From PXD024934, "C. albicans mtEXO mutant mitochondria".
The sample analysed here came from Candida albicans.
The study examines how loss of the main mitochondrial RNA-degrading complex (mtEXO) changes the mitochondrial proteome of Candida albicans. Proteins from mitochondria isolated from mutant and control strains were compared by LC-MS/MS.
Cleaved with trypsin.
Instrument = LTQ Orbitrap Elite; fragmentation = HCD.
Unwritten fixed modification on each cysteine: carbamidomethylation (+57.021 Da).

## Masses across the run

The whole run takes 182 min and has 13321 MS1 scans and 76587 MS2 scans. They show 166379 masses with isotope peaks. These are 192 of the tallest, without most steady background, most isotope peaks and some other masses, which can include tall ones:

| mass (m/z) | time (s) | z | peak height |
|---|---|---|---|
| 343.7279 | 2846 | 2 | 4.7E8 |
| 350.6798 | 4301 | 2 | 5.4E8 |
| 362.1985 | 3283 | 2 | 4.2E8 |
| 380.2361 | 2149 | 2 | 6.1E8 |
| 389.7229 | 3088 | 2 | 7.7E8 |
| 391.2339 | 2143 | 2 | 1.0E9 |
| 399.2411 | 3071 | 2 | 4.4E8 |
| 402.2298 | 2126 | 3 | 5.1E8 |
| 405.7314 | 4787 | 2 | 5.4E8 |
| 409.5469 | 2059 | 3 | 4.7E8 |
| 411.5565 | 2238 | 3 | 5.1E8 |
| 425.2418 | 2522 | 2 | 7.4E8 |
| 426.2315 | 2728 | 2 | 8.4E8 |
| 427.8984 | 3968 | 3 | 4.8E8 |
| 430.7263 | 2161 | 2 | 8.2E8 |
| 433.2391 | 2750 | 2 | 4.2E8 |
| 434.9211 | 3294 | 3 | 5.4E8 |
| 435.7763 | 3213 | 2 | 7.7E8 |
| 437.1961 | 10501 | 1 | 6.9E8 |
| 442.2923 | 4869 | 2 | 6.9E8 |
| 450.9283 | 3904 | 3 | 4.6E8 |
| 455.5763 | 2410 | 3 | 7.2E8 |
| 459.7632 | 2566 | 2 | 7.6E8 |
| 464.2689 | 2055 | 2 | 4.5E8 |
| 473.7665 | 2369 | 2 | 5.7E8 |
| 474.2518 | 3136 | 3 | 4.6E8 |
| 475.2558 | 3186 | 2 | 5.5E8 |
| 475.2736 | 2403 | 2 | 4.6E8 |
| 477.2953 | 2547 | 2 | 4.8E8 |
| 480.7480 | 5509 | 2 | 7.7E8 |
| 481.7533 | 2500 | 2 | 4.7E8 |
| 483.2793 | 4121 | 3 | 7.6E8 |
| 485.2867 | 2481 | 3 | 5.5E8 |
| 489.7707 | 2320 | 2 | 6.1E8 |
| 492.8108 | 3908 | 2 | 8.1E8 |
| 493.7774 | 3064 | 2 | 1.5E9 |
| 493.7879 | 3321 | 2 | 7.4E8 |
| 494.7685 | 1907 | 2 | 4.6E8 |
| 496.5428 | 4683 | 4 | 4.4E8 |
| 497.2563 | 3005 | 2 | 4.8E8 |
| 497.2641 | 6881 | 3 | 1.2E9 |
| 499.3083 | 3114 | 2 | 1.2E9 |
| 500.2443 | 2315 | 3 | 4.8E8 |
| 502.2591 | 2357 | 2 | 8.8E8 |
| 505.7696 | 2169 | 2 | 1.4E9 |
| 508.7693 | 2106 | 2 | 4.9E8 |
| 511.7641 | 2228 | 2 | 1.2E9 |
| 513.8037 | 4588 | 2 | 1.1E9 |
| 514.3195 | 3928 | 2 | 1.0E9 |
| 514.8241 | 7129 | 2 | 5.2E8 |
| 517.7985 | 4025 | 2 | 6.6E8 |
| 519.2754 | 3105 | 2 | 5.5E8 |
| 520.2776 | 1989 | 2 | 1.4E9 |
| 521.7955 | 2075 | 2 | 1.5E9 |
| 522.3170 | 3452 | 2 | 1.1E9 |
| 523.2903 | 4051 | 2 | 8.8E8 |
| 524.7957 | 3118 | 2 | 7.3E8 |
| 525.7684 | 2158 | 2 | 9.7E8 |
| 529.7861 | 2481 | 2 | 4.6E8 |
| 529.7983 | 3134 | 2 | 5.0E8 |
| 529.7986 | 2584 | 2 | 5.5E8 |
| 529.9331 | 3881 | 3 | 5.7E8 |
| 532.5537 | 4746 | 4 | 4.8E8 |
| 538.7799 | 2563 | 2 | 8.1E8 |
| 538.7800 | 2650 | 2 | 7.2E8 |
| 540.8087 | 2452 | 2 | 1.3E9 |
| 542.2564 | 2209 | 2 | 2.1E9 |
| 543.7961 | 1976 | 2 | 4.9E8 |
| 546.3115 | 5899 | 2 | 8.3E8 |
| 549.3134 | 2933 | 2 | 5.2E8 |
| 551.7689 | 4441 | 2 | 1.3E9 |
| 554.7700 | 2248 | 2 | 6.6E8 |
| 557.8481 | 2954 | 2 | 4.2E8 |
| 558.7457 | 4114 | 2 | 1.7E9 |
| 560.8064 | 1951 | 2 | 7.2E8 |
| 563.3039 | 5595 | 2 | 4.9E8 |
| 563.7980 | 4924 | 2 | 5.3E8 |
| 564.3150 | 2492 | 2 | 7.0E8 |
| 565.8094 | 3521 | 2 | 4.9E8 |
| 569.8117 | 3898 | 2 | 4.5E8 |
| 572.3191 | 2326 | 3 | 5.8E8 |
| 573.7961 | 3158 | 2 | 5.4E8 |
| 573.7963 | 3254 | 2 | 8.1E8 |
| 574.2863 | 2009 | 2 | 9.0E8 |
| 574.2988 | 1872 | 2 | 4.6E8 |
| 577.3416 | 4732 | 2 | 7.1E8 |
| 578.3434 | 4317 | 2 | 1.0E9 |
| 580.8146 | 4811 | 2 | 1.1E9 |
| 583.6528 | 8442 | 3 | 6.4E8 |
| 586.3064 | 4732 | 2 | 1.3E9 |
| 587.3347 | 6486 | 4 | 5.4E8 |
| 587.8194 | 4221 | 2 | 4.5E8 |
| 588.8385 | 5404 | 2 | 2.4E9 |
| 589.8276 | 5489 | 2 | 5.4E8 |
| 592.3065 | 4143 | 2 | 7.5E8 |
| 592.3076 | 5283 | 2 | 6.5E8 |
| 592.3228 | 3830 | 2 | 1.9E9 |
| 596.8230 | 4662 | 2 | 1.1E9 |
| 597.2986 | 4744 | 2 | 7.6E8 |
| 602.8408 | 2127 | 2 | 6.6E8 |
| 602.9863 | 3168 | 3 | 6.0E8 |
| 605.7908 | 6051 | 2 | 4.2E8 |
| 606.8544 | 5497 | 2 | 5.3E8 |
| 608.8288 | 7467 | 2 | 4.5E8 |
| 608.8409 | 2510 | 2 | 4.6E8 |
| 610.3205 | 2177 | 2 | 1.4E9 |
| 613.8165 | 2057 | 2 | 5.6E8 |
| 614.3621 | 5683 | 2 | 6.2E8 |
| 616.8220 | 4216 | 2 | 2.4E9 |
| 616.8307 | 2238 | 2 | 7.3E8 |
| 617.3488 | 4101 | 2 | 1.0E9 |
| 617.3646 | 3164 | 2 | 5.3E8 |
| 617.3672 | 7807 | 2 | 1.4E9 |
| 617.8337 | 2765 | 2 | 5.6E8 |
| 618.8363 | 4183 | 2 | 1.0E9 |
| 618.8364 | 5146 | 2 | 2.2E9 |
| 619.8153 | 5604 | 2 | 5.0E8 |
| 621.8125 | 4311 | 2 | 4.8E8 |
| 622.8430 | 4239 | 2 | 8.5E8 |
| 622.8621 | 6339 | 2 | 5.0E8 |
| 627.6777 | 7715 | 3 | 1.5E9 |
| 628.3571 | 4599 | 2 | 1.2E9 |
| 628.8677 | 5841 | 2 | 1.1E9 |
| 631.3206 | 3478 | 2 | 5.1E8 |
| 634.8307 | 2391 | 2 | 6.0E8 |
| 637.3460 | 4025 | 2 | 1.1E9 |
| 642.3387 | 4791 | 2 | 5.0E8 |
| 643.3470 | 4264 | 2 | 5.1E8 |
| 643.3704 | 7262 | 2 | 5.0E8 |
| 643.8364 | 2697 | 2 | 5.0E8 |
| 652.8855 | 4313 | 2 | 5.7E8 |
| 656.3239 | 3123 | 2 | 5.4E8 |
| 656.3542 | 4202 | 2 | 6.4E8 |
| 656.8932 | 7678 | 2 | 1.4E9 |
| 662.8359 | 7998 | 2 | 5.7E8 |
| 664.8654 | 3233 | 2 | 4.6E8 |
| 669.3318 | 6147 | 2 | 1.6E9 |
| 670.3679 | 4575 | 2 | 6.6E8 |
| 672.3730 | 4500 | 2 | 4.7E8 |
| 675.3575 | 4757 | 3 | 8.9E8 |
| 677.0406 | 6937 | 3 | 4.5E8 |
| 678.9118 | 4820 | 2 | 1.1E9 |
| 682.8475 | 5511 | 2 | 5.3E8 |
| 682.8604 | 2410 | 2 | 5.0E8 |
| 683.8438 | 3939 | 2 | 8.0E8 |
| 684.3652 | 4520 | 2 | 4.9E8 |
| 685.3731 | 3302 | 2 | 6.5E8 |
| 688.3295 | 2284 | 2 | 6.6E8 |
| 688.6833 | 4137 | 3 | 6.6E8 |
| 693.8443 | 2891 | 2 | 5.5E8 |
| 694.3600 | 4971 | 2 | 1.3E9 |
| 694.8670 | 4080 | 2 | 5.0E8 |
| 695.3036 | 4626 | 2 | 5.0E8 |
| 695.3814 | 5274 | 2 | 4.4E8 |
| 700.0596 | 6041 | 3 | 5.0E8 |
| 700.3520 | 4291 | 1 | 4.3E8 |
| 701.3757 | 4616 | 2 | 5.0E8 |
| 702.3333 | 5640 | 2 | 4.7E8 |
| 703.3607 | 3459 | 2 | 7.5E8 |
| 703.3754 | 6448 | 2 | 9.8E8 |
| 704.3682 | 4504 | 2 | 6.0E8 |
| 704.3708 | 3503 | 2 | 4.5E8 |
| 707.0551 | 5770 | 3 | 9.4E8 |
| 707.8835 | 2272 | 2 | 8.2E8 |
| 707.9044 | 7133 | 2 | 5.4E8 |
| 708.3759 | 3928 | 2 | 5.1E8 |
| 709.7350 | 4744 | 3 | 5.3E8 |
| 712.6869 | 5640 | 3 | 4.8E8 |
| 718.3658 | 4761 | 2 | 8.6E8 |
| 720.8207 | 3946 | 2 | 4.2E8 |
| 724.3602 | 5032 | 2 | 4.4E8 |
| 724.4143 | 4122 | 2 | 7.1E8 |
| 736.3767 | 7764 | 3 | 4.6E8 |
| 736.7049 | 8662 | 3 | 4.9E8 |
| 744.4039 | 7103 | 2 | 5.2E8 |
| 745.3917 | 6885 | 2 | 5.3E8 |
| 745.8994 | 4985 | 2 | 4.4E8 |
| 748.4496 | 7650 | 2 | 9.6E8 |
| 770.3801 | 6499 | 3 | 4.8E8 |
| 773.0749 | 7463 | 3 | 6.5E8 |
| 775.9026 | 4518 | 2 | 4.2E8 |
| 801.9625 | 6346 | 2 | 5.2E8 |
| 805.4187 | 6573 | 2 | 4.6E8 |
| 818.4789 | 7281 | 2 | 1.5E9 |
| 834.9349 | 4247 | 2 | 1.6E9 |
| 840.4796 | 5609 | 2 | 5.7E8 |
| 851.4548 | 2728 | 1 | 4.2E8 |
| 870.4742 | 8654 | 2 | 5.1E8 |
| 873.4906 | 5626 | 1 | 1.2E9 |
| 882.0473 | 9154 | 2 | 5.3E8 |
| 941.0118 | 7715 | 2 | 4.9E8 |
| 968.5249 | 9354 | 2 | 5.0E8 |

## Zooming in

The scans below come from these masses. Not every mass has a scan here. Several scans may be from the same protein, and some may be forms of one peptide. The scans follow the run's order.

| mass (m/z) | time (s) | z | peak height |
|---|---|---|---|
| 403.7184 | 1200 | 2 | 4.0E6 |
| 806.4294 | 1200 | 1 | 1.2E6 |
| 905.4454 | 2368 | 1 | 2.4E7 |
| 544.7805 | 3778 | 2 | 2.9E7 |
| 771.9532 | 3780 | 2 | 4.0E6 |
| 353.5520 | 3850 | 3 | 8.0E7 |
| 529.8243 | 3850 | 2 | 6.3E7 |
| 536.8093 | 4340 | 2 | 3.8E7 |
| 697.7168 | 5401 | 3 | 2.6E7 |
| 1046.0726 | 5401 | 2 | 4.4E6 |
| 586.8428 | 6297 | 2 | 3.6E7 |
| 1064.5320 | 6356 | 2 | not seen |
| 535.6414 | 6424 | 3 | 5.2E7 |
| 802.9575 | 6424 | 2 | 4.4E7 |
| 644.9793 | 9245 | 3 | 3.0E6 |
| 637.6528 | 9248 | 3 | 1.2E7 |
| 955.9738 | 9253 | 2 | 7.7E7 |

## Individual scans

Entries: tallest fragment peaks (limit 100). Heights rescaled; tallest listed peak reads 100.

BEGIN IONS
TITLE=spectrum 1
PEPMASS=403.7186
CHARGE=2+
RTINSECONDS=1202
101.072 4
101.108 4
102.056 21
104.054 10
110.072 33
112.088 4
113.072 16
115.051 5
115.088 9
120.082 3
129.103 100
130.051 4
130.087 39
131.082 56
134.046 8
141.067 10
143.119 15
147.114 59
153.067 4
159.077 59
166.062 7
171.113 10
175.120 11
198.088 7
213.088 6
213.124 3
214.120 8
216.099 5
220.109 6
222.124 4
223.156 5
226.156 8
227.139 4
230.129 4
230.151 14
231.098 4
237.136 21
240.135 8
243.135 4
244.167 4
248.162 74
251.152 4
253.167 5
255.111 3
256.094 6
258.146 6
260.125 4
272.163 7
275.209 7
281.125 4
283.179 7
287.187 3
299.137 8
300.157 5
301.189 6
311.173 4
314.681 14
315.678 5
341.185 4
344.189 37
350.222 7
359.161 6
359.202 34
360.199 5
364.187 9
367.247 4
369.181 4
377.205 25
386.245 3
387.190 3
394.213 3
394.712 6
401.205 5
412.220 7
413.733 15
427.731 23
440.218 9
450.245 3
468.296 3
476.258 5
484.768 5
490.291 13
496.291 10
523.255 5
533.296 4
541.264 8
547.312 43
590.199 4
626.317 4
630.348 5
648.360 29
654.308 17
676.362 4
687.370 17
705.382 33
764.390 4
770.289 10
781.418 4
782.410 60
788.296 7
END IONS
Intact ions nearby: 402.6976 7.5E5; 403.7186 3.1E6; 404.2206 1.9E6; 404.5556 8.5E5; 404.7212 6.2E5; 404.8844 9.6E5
Hits:
1. TGTGIETK - very strong
Source protein: Probable electron transfer flavoprotein subunit beta (CAALFM_CR09510CA, A0A1D8PTZ6)
Ions assigned: [(101.11, "imm. K"), (102.06, "imm. E"), (129.10, "y1-H2O"), (130.09, "y1-NH3"), (131.08, "a2"), (141.07, "b2-H2O"), (143.12, "internal GI-CO"), (147.11, "y1"), (159.08, "b2"), (171.11, "internal GI"), (198.09, "internal GTG-H2O"), (213.09, "internal ET-H2O"), (216.10, "internal GTG"), (230.15, "y2-H2O"), (231.10, "internal ET"), (237.14, "y4-NH3++"), (243.14, "internal IE"), (248.16, "y2"), (260.13, "b3"), (272.16, "internal TGI"), (299.14, "b4-H2O"), (300.16, "internal GIE"), (315.68, "y6-H2O++"), (344.19, "y7-H2O++"), (377.21, "y3"), (394.71, "prec-H2O++"), (401.21, "internal TGIE"), (412.22, "b5-H2O"), (490.29, "y4"), (541.26, "b6-H2O"), (547.31, "y5"), (630.35, "y6-H2O"), (648.36, "y6"), (687.37, "y7-H2O"), (705.38, "y7")]

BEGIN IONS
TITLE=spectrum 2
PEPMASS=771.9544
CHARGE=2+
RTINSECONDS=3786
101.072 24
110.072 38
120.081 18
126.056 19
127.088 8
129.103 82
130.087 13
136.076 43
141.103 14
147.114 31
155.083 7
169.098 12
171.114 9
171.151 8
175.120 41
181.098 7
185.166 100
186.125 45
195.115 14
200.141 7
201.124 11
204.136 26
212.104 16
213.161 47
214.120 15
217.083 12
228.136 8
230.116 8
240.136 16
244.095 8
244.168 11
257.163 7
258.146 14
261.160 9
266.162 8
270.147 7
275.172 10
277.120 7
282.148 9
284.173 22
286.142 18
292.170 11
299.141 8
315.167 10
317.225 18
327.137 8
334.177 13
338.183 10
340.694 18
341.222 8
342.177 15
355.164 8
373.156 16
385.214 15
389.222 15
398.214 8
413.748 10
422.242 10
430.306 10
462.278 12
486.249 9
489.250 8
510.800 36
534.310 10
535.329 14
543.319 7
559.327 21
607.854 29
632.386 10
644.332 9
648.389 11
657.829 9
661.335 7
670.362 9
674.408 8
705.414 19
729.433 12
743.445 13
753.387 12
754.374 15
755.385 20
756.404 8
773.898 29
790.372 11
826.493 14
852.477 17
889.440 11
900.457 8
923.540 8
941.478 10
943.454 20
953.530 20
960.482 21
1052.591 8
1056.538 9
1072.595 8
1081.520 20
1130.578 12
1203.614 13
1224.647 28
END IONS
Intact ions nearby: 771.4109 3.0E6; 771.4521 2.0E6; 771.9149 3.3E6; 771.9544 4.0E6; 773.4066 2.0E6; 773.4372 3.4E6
Hits:
1. IVEKDNSNLVILGK with an M+1 precursor - strong
Source protein: Probable electron transfer flavoprotein subunit beta (CAALFM_CR09510CA, A0A1D8PTZ6)
Ions assigned: [(129.10, "y1-H2O"), (130.09, "y1-NH3"), (147.11, "y1"), (185.17, "a2"), (186.13, "y2-H2O"), (204.14, "y2"), (213.16, "b2"), (317.23, "y3"), (430.31, "y4"), (900.46, "b8"), (1072.60, "y10")]

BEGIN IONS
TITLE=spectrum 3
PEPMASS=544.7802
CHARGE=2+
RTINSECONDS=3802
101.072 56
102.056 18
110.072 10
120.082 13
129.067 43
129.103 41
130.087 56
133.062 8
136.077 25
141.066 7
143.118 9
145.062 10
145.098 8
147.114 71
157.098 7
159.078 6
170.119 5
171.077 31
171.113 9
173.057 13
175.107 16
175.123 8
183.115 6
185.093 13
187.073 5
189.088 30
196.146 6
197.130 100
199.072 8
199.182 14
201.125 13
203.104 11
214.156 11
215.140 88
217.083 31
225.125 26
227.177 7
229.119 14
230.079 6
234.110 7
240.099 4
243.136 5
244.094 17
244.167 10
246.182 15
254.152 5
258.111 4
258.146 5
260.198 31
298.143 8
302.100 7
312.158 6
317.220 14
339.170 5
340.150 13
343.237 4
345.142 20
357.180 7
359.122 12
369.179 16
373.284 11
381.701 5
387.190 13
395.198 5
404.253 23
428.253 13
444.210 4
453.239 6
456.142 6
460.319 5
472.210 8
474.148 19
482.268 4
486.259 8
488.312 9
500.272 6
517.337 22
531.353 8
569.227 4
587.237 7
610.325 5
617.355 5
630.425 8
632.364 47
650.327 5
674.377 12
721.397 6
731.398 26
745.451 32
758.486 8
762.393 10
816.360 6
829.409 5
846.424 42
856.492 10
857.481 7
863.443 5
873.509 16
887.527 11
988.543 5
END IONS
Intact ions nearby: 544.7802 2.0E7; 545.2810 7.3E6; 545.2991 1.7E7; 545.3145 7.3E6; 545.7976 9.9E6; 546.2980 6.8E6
Hits:
1. EIDGGEDILK - very strong
Source protein: Probable electron transfer flavoprotein subunit beta (CAALFM_CR09510CA, A0A1D8PTZ6)
Ions assigned: [(102.06, "a1"), (129.10, "y1-H2O"), (130.09, "y1-NH3"), (147.11, "y1"), (215.14, "a2"), (225.13, "b2-H2O"), (230.08, "internal DGG"), (243.14, "b2"), (244.09, "internal GGE"), (260.20, "y2"), (302.10, "internal GED"), (340.15, "b3-H2O"), (359.12, "internal DGGE"), (373.28, "y3"), (444.21, "a5"), (472.21, "b5"), (488.31, "y4"), (617.36, "y5"), (674.38, "y6"), (731.40, "y7"), (846.42, "y8")]
Further peaks fit a co-eluting peptide: TDQIDLSAVK, charge 2, m/z 545.30; its peaks: b2 217.08, y2 246.18, y3 317.22, b3 345.14, y4 404.25, y5 517.34, y6 632.36, y7 745.45, y8 873.51, y9 988.54

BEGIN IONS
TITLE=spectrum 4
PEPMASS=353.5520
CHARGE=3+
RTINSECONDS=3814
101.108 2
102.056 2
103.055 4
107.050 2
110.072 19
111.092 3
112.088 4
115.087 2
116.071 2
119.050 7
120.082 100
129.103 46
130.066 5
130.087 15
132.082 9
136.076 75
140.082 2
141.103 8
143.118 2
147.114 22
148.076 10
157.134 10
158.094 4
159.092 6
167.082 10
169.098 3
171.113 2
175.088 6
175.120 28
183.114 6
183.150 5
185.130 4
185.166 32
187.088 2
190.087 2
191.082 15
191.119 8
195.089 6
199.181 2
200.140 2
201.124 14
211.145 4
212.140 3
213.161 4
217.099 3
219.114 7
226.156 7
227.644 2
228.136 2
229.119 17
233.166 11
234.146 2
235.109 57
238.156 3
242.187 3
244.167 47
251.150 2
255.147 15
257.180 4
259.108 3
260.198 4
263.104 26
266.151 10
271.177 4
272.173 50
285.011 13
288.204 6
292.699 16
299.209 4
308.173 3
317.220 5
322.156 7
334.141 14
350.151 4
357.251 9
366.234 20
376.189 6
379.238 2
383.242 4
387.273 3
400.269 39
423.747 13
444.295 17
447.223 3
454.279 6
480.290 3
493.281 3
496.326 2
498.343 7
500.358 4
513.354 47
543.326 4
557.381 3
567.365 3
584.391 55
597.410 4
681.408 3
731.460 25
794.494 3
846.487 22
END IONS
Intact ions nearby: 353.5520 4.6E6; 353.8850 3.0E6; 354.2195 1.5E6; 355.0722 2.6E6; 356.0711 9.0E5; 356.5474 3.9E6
Hits:
1. VIDFAIKPR - very strong
Source protein: Probable electron transfer flavoprotein subunit beta (CAALFM_CR09510CA, A0A1D8PTZ6)
Ions assigned: [(101.11, "imm. K"), (112.09, "imm. R-NH3"), (120.08, "imm. F"), (157.13, "internal AI-CO"), (158.09, "y1-NH3"), (175.12, "y1"), (185.13, "internal AI"), (185.17, "a2"), (191.12, "internal FA-CO"), (201.12, "internal ID-CO"), (213.16, "b2"), (219.11, "internal FA"), (226.16, "internal KP"), (229.12, "internal ID"), (235.11, "internal DF-CO"), (242.19, "internal IK"), (255.15, "y2-NH3"), (257.18, "y4++"), (263.10, "internal DF"), (272.17, "y2"), (292.70, "y5++"), (334.14, "internal DFA"), (366.23, "y6++"), (376.19, "internal IDF"), (383.24, "y3-NH3"), (400.27, "y3"), (423.75, "y7++"), (447.22, "internal IDFA"), (480.29, "y8++"), (496.33, "y4-NH3"), (513.35, "y4"), (567.37, "y5-NH3"), (584.39, "y5"), (731.46, "y6"), (846.49, "y7")]

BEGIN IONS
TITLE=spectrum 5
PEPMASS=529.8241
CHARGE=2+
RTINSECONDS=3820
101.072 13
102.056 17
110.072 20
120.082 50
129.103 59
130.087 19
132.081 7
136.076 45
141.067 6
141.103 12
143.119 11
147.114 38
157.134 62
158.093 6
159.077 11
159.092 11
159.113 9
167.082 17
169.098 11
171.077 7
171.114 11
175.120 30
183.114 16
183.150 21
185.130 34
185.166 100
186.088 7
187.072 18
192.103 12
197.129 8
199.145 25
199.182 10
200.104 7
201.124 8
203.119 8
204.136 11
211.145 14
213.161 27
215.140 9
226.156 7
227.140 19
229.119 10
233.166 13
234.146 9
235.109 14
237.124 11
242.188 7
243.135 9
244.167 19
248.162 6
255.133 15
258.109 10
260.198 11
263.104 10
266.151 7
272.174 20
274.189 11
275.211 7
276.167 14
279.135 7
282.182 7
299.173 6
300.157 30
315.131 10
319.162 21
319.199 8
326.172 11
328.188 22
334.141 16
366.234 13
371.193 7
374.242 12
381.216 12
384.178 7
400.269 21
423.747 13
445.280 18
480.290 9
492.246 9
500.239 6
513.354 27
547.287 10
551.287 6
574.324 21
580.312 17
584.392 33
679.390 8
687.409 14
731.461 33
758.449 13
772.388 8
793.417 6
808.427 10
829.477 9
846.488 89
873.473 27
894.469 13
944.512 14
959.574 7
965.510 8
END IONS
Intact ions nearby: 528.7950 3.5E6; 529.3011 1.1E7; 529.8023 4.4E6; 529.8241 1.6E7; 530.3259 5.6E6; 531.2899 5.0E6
The same neutral mass as scan 4, in a different charge state and at about the same time. Shared peaks include that scan's y3, y4, y5, y6, y6++, y7, y7++ and y8++.
Hits:
1. VIDFAIKPR - very strong
Source protein: Probable electron transfer flavoprotein subunit beta (CAALFM_CR09510CA, A0A1D8PTZ6)
Ions assigned: [(120.08, "imm. F"), (158.09, "y1-NH3"), (175.12, "y1"), (185.17, "a2"), (213.16, "b2"), (272.17, "y2"), (328.19, "b3"), (334.14, "internal DFA"), (366.23, "y6++"), (400.27, "y3"), (423.75, "y7++"), (480.29, "y8++"), (513.35, "y4"), (584.39, "y5"), (731.46, "y6"), (846.49, "y7"), (959.57, "y8")]
Further peaks fit a co-eluting peptide: LADAIEANLK, charge 2, m/z 529.30; its peaks: y1 147.11, b2 185.13, y2 260.20, b3 300.16, b4 371.19, y3 374.24, y4 445.28, y5 574.32, y6 687.41, y7 758.45, y8 873.47, y9 944.51

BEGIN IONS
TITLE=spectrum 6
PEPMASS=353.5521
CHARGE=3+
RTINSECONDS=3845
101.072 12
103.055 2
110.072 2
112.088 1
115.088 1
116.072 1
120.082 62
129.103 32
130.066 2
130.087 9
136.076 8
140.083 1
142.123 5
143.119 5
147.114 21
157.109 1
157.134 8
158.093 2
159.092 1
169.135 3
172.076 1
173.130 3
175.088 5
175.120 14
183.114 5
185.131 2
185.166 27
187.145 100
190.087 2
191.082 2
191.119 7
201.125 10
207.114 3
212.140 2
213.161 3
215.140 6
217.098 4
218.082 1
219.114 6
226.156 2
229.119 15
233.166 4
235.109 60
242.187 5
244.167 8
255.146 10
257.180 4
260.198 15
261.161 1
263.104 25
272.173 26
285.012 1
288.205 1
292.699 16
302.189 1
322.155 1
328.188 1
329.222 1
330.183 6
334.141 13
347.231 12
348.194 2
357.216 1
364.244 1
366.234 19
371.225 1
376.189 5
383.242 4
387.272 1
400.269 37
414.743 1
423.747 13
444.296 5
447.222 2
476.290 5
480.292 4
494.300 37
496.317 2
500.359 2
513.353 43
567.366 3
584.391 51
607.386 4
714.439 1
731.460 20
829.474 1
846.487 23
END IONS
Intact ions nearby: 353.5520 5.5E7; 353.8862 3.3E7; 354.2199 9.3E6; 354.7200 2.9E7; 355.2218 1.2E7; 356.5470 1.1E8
Same precursor as scan 4. The peaks in common include scan 4's y4++, y5, y5++, y6, y6++, y7, y7++ and y8++.
Hits:
1. VIDFAIKPR - very strong
Source protein: Probable electron transfer flavoprotein subunit beta (CAALFM_CR09510CA, A0A1D8PTZ6)
Ions assigned: [(112.09, "imm. R-NH3"), (120.08, "imm. F"), (157.11, "y1-H2O"), (157.13, "internal AI-CO"), (158.09, "y1-NH3"), (175.12, "y1"), (185.13, "internal AI"), (185.17, "a2"), (191.12, "internal FA-CO"), (201.13, "internal ID-CO"), (213.16, "b2"), (219.11, "internal FA"), (226.16, "internal KP"), (229.12, "internal ID"), (235.11, "internal DF-CO"), (242.19, "internal IK"), (255.15, "y2-NH3"), (257.18, "y4++"), (263.10, "internal DF"), (272.17, "y2"), (292.70, "y5++"), (328.19, "b3"), (334.14, "internal DFA"), (366.23, "y6++"), (376.19, "internal IDF"), (383.24, "y3-NH3"), (400.27, "y3"), (414.74, "y7-H2O++"), (423.75, "y7++"), (480.29, "y8++"), (513.35, "y4"), (567.37, "y5-NH3"), (584.39, "y5"), (714.44, "y6-NH3"), (731.46, "y6"), (846.49, "y7")]

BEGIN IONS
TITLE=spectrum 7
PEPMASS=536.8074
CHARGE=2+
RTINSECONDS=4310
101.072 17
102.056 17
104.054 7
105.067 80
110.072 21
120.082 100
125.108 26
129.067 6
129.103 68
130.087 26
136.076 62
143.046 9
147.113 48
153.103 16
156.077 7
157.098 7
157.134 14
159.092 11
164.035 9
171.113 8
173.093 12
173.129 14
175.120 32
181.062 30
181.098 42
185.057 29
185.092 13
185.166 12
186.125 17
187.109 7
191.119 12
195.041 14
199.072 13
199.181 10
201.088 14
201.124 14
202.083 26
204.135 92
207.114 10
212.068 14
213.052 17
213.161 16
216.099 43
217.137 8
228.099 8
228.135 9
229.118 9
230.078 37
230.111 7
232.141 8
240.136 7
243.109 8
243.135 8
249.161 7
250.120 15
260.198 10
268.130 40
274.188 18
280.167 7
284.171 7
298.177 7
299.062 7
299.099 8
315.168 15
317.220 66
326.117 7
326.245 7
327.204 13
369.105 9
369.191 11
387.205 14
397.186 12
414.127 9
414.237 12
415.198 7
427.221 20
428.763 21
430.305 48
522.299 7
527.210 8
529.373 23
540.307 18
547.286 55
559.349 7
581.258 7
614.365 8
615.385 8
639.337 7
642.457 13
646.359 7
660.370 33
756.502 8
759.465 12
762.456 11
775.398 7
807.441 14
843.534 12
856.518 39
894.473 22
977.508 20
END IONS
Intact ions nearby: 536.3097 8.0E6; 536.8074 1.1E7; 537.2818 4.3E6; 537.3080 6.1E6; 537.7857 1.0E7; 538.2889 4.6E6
Hits:
1. DNSNLVILGK - very strong
Source protein: Probable electron transfer flavoprotein subunit beta (CAALFM_CR09510CA, A0A1D8PTZ6)
Ions assigned: [(129.10, "y1-H2O"), (130.09, "y1-NH3"), (147.11, "y1"), (186.13, "y2-H2O"), (187.11, "y2-NH3"), (202.08, "a2"), (204.14, "y2"), (212.07, "b2-H2O"), (213.05, "b2-NH3"), (230.08, "b2"), (299.10, "b3-H2O"), (315.17, "internal SNL"), (317.22, "y3"), (326.25, "internal LVI"), (327.20, "internal NLV"), (414.13, "b4-NH3"), (414.24, "internal SNLV"), (430.31, "y4"), (527.21, "b5-NH3"), (529.37, "y5"), (642.46, "y6"), (756.50, "y7"), (843.53, "y8")]

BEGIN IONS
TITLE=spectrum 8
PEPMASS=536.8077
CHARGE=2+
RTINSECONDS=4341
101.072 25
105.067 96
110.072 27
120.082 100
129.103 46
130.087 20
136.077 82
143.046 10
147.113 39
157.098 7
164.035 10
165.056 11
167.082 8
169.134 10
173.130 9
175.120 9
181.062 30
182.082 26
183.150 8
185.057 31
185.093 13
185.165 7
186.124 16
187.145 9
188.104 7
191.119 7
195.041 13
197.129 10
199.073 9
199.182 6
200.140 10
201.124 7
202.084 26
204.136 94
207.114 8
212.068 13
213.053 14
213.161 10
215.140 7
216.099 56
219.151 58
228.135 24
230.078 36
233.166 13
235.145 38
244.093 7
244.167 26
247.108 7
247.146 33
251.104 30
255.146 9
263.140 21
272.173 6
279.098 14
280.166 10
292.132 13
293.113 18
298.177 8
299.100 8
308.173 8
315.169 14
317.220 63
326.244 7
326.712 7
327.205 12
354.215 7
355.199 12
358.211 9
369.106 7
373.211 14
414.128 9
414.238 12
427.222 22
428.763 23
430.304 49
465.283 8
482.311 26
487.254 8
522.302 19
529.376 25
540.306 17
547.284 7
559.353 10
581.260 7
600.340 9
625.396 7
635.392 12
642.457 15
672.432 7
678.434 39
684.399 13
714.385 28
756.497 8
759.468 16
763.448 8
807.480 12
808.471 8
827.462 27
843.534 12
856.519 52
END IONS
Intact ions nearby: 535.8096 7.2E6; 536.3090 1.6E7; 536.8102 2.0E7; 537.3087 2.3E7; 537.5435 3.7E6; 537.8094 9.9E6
Same precursor as scan 7. The peaks in common include that scan's y1, y2, y3, y4, y5, y6, y7 and y8.
Hits:
1. DNSNLVILGK - very strong
Source protein: Probable electron transfer flavoprotein subunit beta (CAALFM_CR09510CA, A0A1D8PTZ6)
Ions assigned: [(129.10, "y1-H2O"), (130.09, "y1-NH3"), (147.11, "y1"), (186.12, "y2-H2O"), (202.08, "a2"), (204.14, "y2"), (212.07, "b2-H2O"), (213.05, "b2-NH3"), (230.08, "b2"), (299.10, "b3-H2O"), (315.17, "internal SNL"), (317.22, "y3"), (326.24, "internal LVI"), (327.21, "internal NLV"), (414.13, "b4-NH3"), (414.24, "internal SNLV"), (430.30, "y4"), (529.38, "y5"), (642.46, "y6"), (756.50, "y7"), (843.53, "y8")]

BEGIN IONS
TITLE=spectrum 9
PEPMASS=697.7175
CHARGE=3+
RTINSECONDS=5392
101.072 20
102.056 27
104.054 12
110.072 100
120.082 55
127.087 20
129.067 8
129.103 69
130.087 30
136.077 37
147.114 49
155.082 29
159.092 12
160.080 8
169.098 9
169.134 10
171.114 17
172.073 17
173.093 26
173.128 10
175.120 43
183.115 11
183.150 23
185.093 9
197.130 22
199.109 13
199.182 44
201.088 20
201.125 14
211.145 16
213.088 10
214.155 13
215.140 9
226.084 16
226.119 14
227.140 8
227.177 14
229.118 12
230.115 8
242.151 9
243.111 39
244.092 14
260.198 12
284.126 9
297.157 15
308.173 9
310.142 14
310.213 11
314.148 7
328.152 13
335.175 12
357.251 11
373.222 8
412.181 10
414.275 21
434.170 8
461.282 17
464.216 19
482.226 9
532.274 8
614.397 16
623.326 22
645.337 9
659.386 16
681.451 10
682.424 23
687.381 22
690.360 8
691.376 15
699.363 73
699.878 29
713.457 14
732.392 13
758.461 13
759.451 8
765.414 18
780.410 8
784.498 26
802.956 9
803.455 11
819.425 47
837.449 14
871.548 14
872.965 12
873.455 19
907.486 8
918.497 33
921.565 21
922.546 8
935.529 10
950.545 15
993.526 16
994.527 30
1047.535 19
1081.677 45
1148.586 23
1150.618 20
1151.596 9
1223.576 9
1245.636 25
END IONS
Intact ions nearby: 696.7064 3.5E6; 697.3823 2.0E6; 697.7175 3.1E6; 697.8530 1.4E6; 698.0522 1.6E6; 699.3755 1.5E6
Hits:
1. ENNKDLVENIHAVSIGPLK with an M+1 precursor - strong
Source protein: Probable electron transfer flavoprotein subunit beta (CAALFM_CR09510CA, A0A1D8PTZ6)
Ions assigned: [(102.06, "a1"), (110.07, "imm. H"), (129.10, "y1-H2O"), (130.09, "y1-NH3"), (147.11, "y1"), (226.08, "b2-H2O"), (244.09, "b2"), (260.20, "y2"), (308.17, "internal HAV"), (357.25, "y3"), (414.28, "y4"), (461.28, "y9++"), (614.40, "y6"), (691.38, "prec-H2O+++"), (713.46, "y7"), (784.50, "y8"), (802.96, "y15++"), (803.46, "y15++ 13C"), (921.57, "y9"), (1151.60, "b10-H2O")]

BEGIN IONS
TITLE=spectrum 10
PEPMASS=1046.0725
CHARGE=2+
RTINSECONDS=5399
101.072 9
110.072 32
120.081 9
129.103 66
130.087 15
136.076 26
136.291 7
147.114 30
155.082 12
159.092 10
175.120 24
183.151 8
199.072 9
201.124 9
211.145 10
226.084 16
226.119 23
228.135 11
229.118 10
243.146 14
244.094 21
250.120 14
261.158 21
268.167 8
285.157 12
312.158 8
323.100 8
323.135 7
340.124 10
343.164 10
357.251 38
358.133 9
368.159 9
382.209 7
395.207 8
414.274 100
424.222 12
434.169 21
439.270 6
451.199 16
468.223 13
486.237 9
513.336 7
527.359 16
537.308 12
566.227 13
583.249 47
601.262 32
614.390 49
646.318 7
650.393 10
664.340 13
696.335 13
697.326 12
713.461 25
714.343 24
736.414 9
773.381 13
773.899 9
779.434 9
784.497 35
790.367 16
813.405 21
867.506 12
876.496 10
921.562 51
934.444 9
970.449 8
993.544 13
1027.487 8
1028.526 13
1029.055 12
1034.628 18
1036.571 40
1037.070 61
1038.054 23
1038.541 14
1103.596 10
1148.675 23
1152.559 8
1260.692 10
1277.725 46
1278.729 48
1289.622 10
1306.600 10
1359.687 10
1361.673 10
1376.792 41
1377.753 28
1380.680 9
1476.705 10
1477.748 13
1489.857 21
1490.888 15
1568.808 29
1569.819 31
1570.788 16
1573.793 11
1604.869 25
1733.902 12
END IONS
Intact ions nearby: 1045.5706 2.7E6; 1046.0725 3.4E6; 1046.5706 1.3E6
Hits:
1. ENNKDLVENIHAVSIGPLK with an M+1 precursor - very strong
Source protein: Probable electron transfer flavoprotein subunit beta (CAALFM_CR09510CA, A0A1D8PTZ6)
Ions assigned: [(110.07, "imm. H"), (129.10, "y1-H2O"), (130.09, "y1-NH3"), (147.11, "y1"), (155.08, "internal GP"), (183.15, "internal PL-CO"), (201.12, "internal SI"), (211.15, "internal PL"), (226.08, "b2-H2O"), (228.14, "internal NI"), (229.12, "internal DL"), (243.15, "internal NK"), (244.09, "b2"), (268.17, "internal IGP"), (340.12, "b3-H2O"), (343.16, "internal VEN"), (357.25, "y3"), (358.13, "b3"), (395.21, "internal HAVS"), (414.27, "y4"), (468.22, "b4-H2O"), (486.24, "b4"), (527.36, "y5"), (583.25, "b5-H2O"), (601.26, "b5"), (614.39, "y6"), (696.34, "b6-H2O"), (697.33, "b6-NH3"), (713.46, "y7"), (714.34, "b6"), (773.38, "b14-H2O++"), (784.50, "y8"), (813.41, "b7"), (921.56, "y9"), (1034.63, "y10"), (1036.57, "prec-H2O++"), (1037.07, "prec-NH3++"), (1148.68, "y11"), (1152.56, "b10-NH3"), (1260.69, "y12-NH3"), (1277.73, "y12"), (1278.73, "y12 13C"), (1289.62, "b11-NH3"), (1359.69, "b12-H2O"), (1376.79, "y13"), (1489.86, "y14"), (1733.90, "b16")]

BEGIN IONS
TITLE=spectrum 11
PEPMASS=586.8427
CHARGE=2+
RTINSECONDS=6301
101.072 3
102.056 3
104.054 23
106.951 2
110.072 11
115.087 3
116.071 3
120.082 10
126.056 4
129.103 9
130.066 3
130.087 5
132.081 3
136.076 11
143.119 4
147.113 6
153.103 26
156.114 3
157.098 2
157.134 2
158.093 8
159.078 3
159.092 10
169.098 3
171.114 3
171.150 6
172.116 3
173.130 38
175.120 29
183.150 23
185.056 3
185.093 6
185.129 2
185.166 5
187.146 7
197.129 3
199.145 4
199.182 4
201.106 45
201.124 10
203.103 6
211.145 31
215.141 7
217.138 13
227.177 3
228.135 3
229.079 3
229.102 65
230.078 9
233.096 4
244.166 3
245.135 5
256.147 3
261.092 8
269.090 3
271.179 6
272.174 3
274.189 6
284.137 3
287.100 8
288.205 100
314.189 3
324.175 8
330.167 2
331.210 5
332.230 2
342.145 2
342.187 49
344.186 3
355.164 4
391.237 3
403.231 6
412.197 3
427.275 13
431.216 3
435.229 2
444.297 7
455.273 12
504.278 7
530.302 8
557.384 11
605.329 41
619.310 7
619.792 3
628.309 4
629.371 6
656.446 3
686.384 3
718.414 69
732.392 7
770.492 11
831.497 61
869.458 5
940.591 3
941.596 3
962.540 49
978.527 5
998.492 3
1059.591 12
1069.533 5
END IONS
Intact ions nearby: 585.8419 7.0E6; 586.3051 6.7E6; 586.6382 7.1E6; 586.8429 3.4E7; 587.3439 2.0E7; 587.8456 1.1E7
Hits:
1. LPMIITTDLR - very strong
Source protein: Probable electron transfer flavoprotein subunit beta (CAALFM_CR09510CA, A0A1D8PTZ6)
Ions assigned: [(104.05, "imm. M"), (158.09, "y1-NH3"), (175.12, "y1"), (183.15, "a2"), (185.09, "internal TT-H2O"), (187.15, "internal IT-CO"), (197.13, "internal IT-H2O"), (199.18, "internal II-CO"), (201.11, "internal PM-CO"), (203.10, "internal TT"), (211.15, "b2"), (215.14, "internal IT"), (217.14, "internal MI-CO"), (227.18, "internal II"), (229.10, "internal PM"), (245.14, "internal MI"), (271.18, "y2-NH3"), (288.21, "y2"), (314.19, "a3"), (324.18, "b3-H2O"), (330.17, "internal TDL"), (342.19, "b3"), (403.23, "y3"), (427.28, "a4"), (431.22, "internal ITTD"), (455.27, "b4"), (504.28, "y4"), (530.30, "y9++"), (605.33, "y5"), (718.41, "y6"), (831.50, "y7"), (962.54, "y8"), (1059.59, "y9")]

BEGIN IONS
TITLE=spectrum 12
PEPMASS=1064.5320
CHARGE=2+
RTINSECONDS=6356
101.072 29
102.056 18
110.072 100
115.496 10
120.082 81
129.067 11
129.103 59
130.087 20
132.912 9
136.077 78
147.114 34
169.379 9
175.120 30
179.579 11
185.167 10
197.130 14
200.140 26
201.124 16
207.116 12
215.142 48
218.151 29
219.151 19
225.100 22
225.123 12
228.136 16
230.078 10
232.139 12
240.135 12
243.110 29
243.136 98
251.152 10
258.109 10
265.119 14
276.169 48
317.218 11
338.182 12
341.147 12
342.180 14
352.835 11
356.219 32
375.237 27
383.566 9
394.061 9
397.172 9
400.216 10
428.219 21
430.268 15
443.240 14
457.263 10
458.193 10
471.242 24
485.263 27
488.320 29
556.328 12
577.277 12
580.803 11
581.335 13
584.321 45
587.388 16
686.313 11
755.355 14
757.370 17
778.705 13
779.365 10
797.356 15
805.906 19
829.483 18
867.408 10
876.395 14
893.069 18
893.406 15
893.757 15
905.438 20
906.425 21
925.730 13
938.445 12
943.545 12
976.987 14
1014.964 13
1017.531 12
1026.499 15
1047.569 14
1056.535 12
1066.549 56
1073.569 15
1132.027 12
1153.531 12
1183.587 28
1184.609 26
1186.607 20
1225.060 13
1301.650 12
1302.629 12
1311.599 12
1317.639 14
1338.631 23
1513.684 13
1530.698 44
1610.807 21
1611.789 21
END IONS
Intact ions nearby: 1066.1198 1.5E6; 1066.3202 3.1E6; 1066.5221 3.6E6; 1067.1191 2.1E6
Hits:
1. IEIEIDNDNENNQVLVTR - very strong
Source protein: Probable electron transfer flavoprotein subunit beta (CAALFM_CR09510CA, A0A1D8PTZ6)
Ions assigned: [(101.07, "imm. Q"), (102.06, "imm. E"), (175.12, "y1"), (215.14, "a2"), (225.12, "b2-H2O"), (243.14, "b2"), (276.17, "y2"), (342.18, "internal NQV"), (356.22, "b3"), (375.24, "y3"), (458.19, "internal IDND"), (485.26, "b4"), (488.32, "y4"), (587.39, "y5"), (829.48, "y7"), (943.55, "y8"), (1186.61, "y10"), (1301.65, "y11"), (1513.68, "y13-NH3"), (1530.70, "y13")]

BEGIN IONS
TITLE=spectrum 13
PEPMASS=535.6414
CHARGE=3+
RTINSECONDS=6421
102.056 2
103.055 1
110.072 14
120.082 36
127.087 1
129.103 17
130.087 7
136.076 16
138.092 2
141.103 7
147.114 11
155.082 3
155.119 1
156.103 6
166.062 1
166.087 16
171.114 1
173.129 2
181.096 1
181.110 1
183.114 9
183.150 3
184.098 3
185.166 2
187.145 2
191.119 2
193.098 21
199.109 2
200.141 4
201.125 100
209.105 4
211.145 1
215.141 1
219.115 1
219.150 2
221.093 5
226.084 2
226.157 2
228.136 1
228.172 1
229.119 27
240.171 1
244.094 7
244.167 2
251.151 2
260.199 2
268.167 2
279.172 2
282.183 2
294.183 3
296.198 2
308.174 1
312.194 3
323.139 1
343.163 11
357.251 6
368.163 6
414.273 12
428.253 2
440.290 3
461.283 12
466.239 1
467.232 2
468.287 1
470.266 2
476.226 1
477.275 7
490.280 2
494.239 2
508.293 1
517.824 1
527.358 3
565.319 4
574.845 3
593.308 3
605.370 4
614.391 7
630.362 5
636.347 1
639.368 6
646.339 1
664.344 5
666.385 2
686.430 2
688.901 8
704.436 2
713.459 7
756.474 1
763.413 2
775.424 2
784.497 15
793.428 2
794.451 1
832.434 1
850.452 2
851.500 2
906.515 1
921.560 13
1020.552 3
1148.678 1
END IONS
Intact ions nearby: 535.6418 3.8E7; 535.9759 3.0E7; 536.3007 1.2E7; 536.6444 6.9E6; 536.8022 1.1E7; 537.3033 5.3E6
Hits:
1. DLVENIHAVSIGPLK - very strong
Source protein: Probable electron transfer flavoprotein subunit beta (CAALFM_CR09510CA, A0A1D8PTZ6)
Ions assigned: [(102.06, "imm. E"), (110.07, "imm. H"), (127.09, "internal GP-CO"), (129.10, "y1-H2O"), (130.09, "y1-NH3"), (147.11, "y1"), (155.08, "internal GP"), (171.11, "internal AV"), (181.11, "internal HA-CO"), (183.15, "internal PL-CO"), (200.14, "internal NI-CO"), (201.13, "a2"), (209.11, "internal HA"), (211.15, "internal PL"), (226.08, "internal EN-H2O"), (228.14, "internal NI"), (229.12, "b2"), (244.09, "internal EN"), (251.15, "internal IH"), (260.20, "y2"), (268.17, "internal IGP"), (308.17, "internal HAV"), (343.16, "internal VEN"), (357.25, "y3"), (414.27, "y4"), (461.28, "y9++"), (494.24, "internal ENIH"), (517.82, "y10++"), (527.36, "y5"), (574.85, "y11++"), (614.39, "y6"), (630.36, "y12-H2O++"), (639.37, "y12++"), (688.90, "y13++"), (713.46, "y7"), (784.50, "y8"), (921.56, "y9"), (1148.68, "y11")]

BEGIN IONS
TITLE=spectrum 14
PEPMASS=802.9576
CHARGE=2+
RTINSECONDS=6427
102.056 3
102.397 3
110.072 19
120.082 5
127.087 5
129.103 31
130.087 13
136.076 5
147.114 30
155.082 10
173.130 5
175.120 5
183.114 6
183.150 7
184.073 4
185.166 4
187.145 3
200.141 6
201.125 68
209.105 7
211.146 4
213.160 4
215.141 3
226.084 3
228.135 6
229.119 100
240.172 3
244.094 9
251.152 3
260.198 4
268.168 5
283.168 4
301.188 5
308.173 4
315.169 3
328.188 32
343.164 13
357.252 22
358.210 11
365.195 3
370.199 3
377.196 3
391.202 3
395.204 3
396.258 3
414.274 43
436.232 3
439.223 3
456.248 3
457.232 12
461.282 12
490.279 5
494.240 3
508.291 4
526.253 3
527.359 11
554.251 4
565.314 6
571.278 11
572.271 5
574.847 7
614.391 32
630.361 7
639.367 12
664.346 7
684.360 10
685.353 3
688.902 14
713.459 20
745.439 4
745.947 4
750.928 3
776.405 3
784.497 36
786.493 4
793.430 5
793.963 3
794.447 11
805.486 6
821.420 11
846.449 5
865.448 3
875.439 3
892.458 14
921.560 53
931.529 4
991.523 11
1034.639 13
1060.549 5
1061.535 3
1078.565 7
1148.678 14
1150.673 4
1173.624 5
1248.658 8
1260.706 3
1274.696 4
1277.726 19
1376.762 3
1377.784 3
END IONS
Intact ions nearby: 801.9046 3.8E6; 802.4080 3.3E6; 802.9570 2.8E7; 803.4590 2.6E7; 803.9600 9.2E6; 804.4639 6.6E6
Same neutral mass as scan 13, in a different charge state and at about the same time. The peaks in common include that scan's y7, y8, y9, y9++, y11, y11++, y12++ and y13++.
Hits:
1. DLVENIHAVSIGPLK - very strong
Source protein: Probable electron transfer flavoprotein subunit beta (CAALFM_CR09510CA, A0A1D8PTZ6)
Ions assigned: [(102.06, "imm. E"), (110.07, "imm. H"), (127.09, "internal GP-CO"), (129.10, "y1-H2O"), (130.09, "y1-NH3"), (147.11, "y1"), (155.08, "internal GP"), (183.15, "internal PL-CO"), (185.17, "internal LV-CO"), (200.14, "internal NI-CO"), (201.13, "a2"), (209.11, "internal HA"), (211.15, "internal PL"), (213.16, "internal LV"), (226.08, "internal EN-H2O"), (228.14, "internal NI"), (229.12, "b2"), (244.09, "internal EN"), (251.15, "internal IH"), (260.20, "y2"), (268.17, "internal IGP"), (308.17, "internal HAV"), (328.19, "b3"), (343.16, "internal VEN"), (357.25, "y3"), (365.20, "internal NIH"), (395.20, "internal HAVS"), (414.27, "y4"), (436.23, "internal NIHA"), (439.22, "b4-H2O"), (456.25, "internal LVEN"), (457.23, "b4"), (461.28, "y9++"), (494.24, "internal ENIH"), (527.36, "y5"), (554.25, "b5-NH3"), (571.28, "b5"), (574.85, "y11++"), (614.39, "y6"), (630.36, "y12-H2O++"), (639.37, "y12++"), (684.36, "b6"), (688.90, "y13++"), (713.46, "y7"), (745.44, "y14++"), (745.95, "y14++ 13C"), (784.50, "y8"), (793.43, "a7"), (794.45, "prec-NH3++"), (821.42, "b7"), (875.44, "b8-NH3"), (892.46, "b8"), (921.56, "y9"), (991.52, "b9"), (1034.64, "y10"), (1060.55, "b10-H2O"), (1061.54, "b10-NH3"), (1078.57, "b10"), (1148.68, "y11"), (1173.62, "b11-H2O"), (1248.66, "b12"), (1260.71, "y12-NH3"), (1277.73, "y12")]

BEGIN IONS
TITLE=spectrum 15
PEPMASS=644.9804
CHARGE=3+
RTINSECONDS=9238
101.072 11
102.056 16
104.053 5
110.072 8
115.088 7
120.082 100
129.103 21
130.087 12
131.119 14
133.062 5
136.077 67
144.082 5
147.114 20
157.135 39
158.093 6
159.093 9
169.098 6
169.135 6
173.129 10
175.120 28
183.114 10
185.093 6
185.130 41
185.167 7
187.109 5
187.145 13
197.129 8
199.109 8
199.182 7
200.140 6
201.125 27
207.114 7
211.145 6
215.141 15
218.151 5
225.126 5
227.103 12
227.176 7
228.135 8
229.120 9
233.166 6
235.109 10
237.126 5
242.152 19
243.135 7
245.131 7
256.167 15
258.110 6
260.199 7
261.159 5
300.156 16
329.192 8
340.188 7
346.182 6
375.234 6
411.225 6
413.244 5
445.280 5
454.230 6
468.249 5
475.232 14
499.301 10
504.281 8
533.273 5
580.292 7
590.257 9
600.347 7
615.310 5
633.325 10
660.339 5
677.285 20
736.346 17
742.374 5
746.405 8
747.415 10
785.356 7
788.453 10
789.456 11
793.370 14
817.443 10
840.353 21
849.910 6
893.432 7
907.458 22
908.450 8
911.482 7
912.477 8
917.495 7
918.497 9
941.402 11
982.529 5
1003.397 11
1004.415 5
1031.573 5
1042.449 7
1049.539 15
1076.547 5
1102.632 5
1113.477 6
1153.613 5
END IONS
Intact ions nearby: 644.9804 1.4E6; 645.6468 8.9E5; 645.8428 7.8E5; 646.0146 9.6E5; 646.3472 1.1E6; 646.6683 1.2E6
Hits:
1. FSINPFCDIALEESLR and a sodium ion in place of a proton (+21.982 Da), position not fixed by the fragments - strong
Source protein: Probable electron transfer flavoprotein subunit beta (CAALFM_CR09510CA, A0A1D8PTZ6)
Ions assigned: [(102.06, "imm. E"), (120.08, "imm. F"), (158.09, "y1-NH3"), (175.12, "y1"), (207.11, "a2"), (235.11, "b2"), (375.23, "y3"), (504.28, "y4"), (615.31, "y5-H2O"), (633.33, "y5"), (736.35, "y12++"), (746.41, "y6"), (793.37, "y13++"), (817.44, "y7"), (849.91, "y14++"), (893.43, "y15++"), (1003.40, "b8"), (1049.54, "y9-H2O")]

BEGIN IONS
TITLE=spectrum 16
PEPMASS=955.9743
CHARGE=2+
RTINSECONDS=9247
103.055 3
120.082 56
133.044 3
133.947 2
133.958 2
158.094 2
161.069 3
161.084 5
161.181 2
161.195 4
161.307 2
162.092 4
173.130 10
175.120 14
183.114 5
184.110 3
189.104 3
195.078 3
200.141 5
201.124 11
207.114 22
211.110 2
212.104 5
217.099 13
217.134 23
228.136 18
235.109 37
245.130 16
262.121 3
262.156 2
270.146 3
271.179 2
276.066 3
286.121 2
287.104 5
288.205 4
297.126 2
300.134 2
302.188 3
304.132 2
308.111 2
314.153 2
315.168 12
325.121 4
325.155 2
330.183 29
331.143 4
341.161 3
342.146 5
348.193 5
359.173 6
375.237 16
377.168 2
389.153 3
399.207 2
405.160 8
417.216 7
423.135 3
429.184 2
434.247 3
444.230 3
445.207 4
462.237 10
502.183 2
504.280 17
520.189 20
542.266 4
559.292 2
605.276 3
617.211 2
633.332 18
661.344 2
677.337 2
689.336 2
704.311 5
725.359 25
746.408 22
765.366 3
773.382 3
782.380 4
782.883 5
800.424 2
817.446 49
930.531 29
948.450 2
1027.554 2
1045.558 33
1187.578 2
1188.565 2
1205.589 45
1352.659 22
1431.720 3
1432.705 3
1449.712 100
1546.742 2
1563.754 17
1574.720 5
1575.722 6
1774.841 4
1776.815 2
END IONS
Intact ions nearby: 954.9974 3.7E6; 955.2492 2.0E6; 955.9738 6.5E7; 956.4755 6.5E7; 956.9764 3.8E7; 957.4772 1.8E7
Against scan 15, this peptide measures about 21.99 Da lighter. Shared peaks include scan 15's b2, y1, y3, y4, y6 and y7. Shifted by that mass, divided by the ion's charge: that scan's y12++ to 725.36, y13++ to 782.38.
Hits:
1. FSINPFCDIALEESLR - very strong
Source protein: Probable electron transfer flavoprotein subunit beta (CAALFM_CR09510CA, A0A1D8PTZ6)
Ions assigned: [(120.08, "imm. F"), (133.04, "imm. C(cam)"), (158.09, "y1-NH3"), (173.13, "internal SI-CO"), (175.12, "y1"), (183.11, "internal SI-H2O"), (184.11, "internal NP-CO"), (200.14, "internal IN-CO"), (201.12, "internal SI"), (207.11, "a2"), (212.10, "internal NP"), (217.10, "b2-H2O"), (217.13, "internal PF-CO"), (228.14, "internal IN"), (235.11, "b2"), (245.13, "internal PF"), (271.18, "y2-NH3"), (276.07, "internal CD"), (288.21, "y2"), (315.17, "internal SIN"), (330.18, "b3-H2O"), (348.19, "b3"), (359.17, "internal NPF"), (375.24, "y3"), (389.15, "internal CDI"), (405.16, "internal PFC"), (423.14, "internal FCD"), (444.23, "b4-H2O"), (445.21, "b4-NH3"), (462.24, "b4"), (504.28, "y4"), (520.19, "internal PFCD"), (542.27, "b5-NH3"), (559.29, "b5"), (689.34, "b6-NH3"), (704.31, "internal PFCDIA"), (725.36, "y12++"), (746.41, "y6"), (773.38, "y13-H2O++"), (782.38, "y13++"), (782.88, "y13++ 13C"), (800.42, "y7-NH3"), (817.45, "y7"), (930.53, "y8"), (1027.55, "y9-H2O"), (1045.56, "y9"), (1187.58, "y10-H2O"), (1188.57, "y10-NH3"), (1205.59, "y10"), (1352.66, "y11"), (1449.71, "y12"), (1546.74, "y13-NH3"), (1563.75, "y13")]

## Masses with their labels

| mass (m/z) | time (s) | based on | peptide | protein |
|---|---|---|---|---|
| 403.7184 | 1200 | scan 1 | TGTGIETK | Probable electron transfer flavoprotein subunit beta (A0A1D8PTZ6) |
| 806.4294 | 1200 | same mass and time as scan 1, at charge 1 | TGTGIETK | Probable electron transfer flavoprotein subunit beta (A0A1D8PTZ6) |
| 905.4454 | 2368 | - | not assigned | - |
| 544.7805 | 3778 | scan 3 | EIDGGEDILK | Probable electron transfer flavoprotein subunit beta (A0A1D8PTZ6) |
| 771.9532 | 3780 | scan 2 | IVEKDNSNLVILGK with an M+1 precursor | Probable electron transfer flavoprotein subunit beta (A0A1D8PTZ6) |
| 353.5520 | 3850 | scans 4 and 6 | VIDFAIKPR | Probable electron transfer flavoprotein subunit beta (A0A1D8PTZ6) |
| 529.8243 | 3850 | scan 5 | VIDFAIKPR | Probable electron transfer flavoprotein subunit beta (A0A1D8PTZ6) |
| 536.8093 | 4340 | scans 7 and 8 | DNSNLVILGK | Probable electron transfer flavoprotein subunit beta (A0A1D8PTZ6) |
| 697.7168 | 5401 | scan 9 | ENNKDLVENIHAVSIGPLK with an M+1 precursor | Probable electron transfer flavoprotein subunit beta (A0A1D8PTZ6) |
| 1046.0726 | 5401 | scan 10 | ENNKDLVENIHAVSIGPLK with an M+1 precursor | Probable electron transfer flavoprotein subunit beta (A0A1D8PTZ6) |
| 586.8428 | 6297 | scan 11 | LPMIITTDLR | Probable electron transfer flavoprotein subunit beta (A0A1D8PTZ6) |
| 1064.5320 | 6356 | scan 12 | IEIEIDNDNENNQVLVTR | Probable electron transfer flavoprotein subunit beta (A0A1D8PTZ6) |
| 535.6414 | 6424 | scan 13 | DLVENIHAVSIGPLK | Probable electron transfer flavoprotein subunit beta (A0A1D8PTZ6) |
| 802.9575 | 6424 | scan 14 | DLVENIHAVSIGPLK | Probable electron transfer flavoprotein subunit beta (A0A1D8PTZ6) |
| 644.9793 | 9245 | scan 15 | FSINPFCDIALEESLR with a sodium ion in place of a proton (+21.982 Da) (unlocalised) | Probable electron transfer flavoprotein subunit beta (A0A1D8PTZ6) |
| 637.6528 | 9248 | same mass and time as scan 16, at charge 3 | FSINPFCDIALEESLR | Probable electron transfer flavoprotein subunit beta (A0A1D8PTZ6) |
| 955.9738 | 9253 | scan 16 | FSINPFCDIALEESLR | Probable electron transfer flavoprotein subunit beta (A0A1D8PTZ6) |

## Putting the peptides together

- Scans 1, 2, 3, 4, 5, 6, 7, 8, 9, 10, 11, 12, 13, 14, 15 and 16: 10 peptides of Probable electron transfer flavoprotein subunit beta (CAALFM_CR09510CA, A0A1D8PTZ6). These scans cover residues 14-22, 26-33, 37-52, 55-73, 115-128, 157-184 and 187-196 of its 266 residues.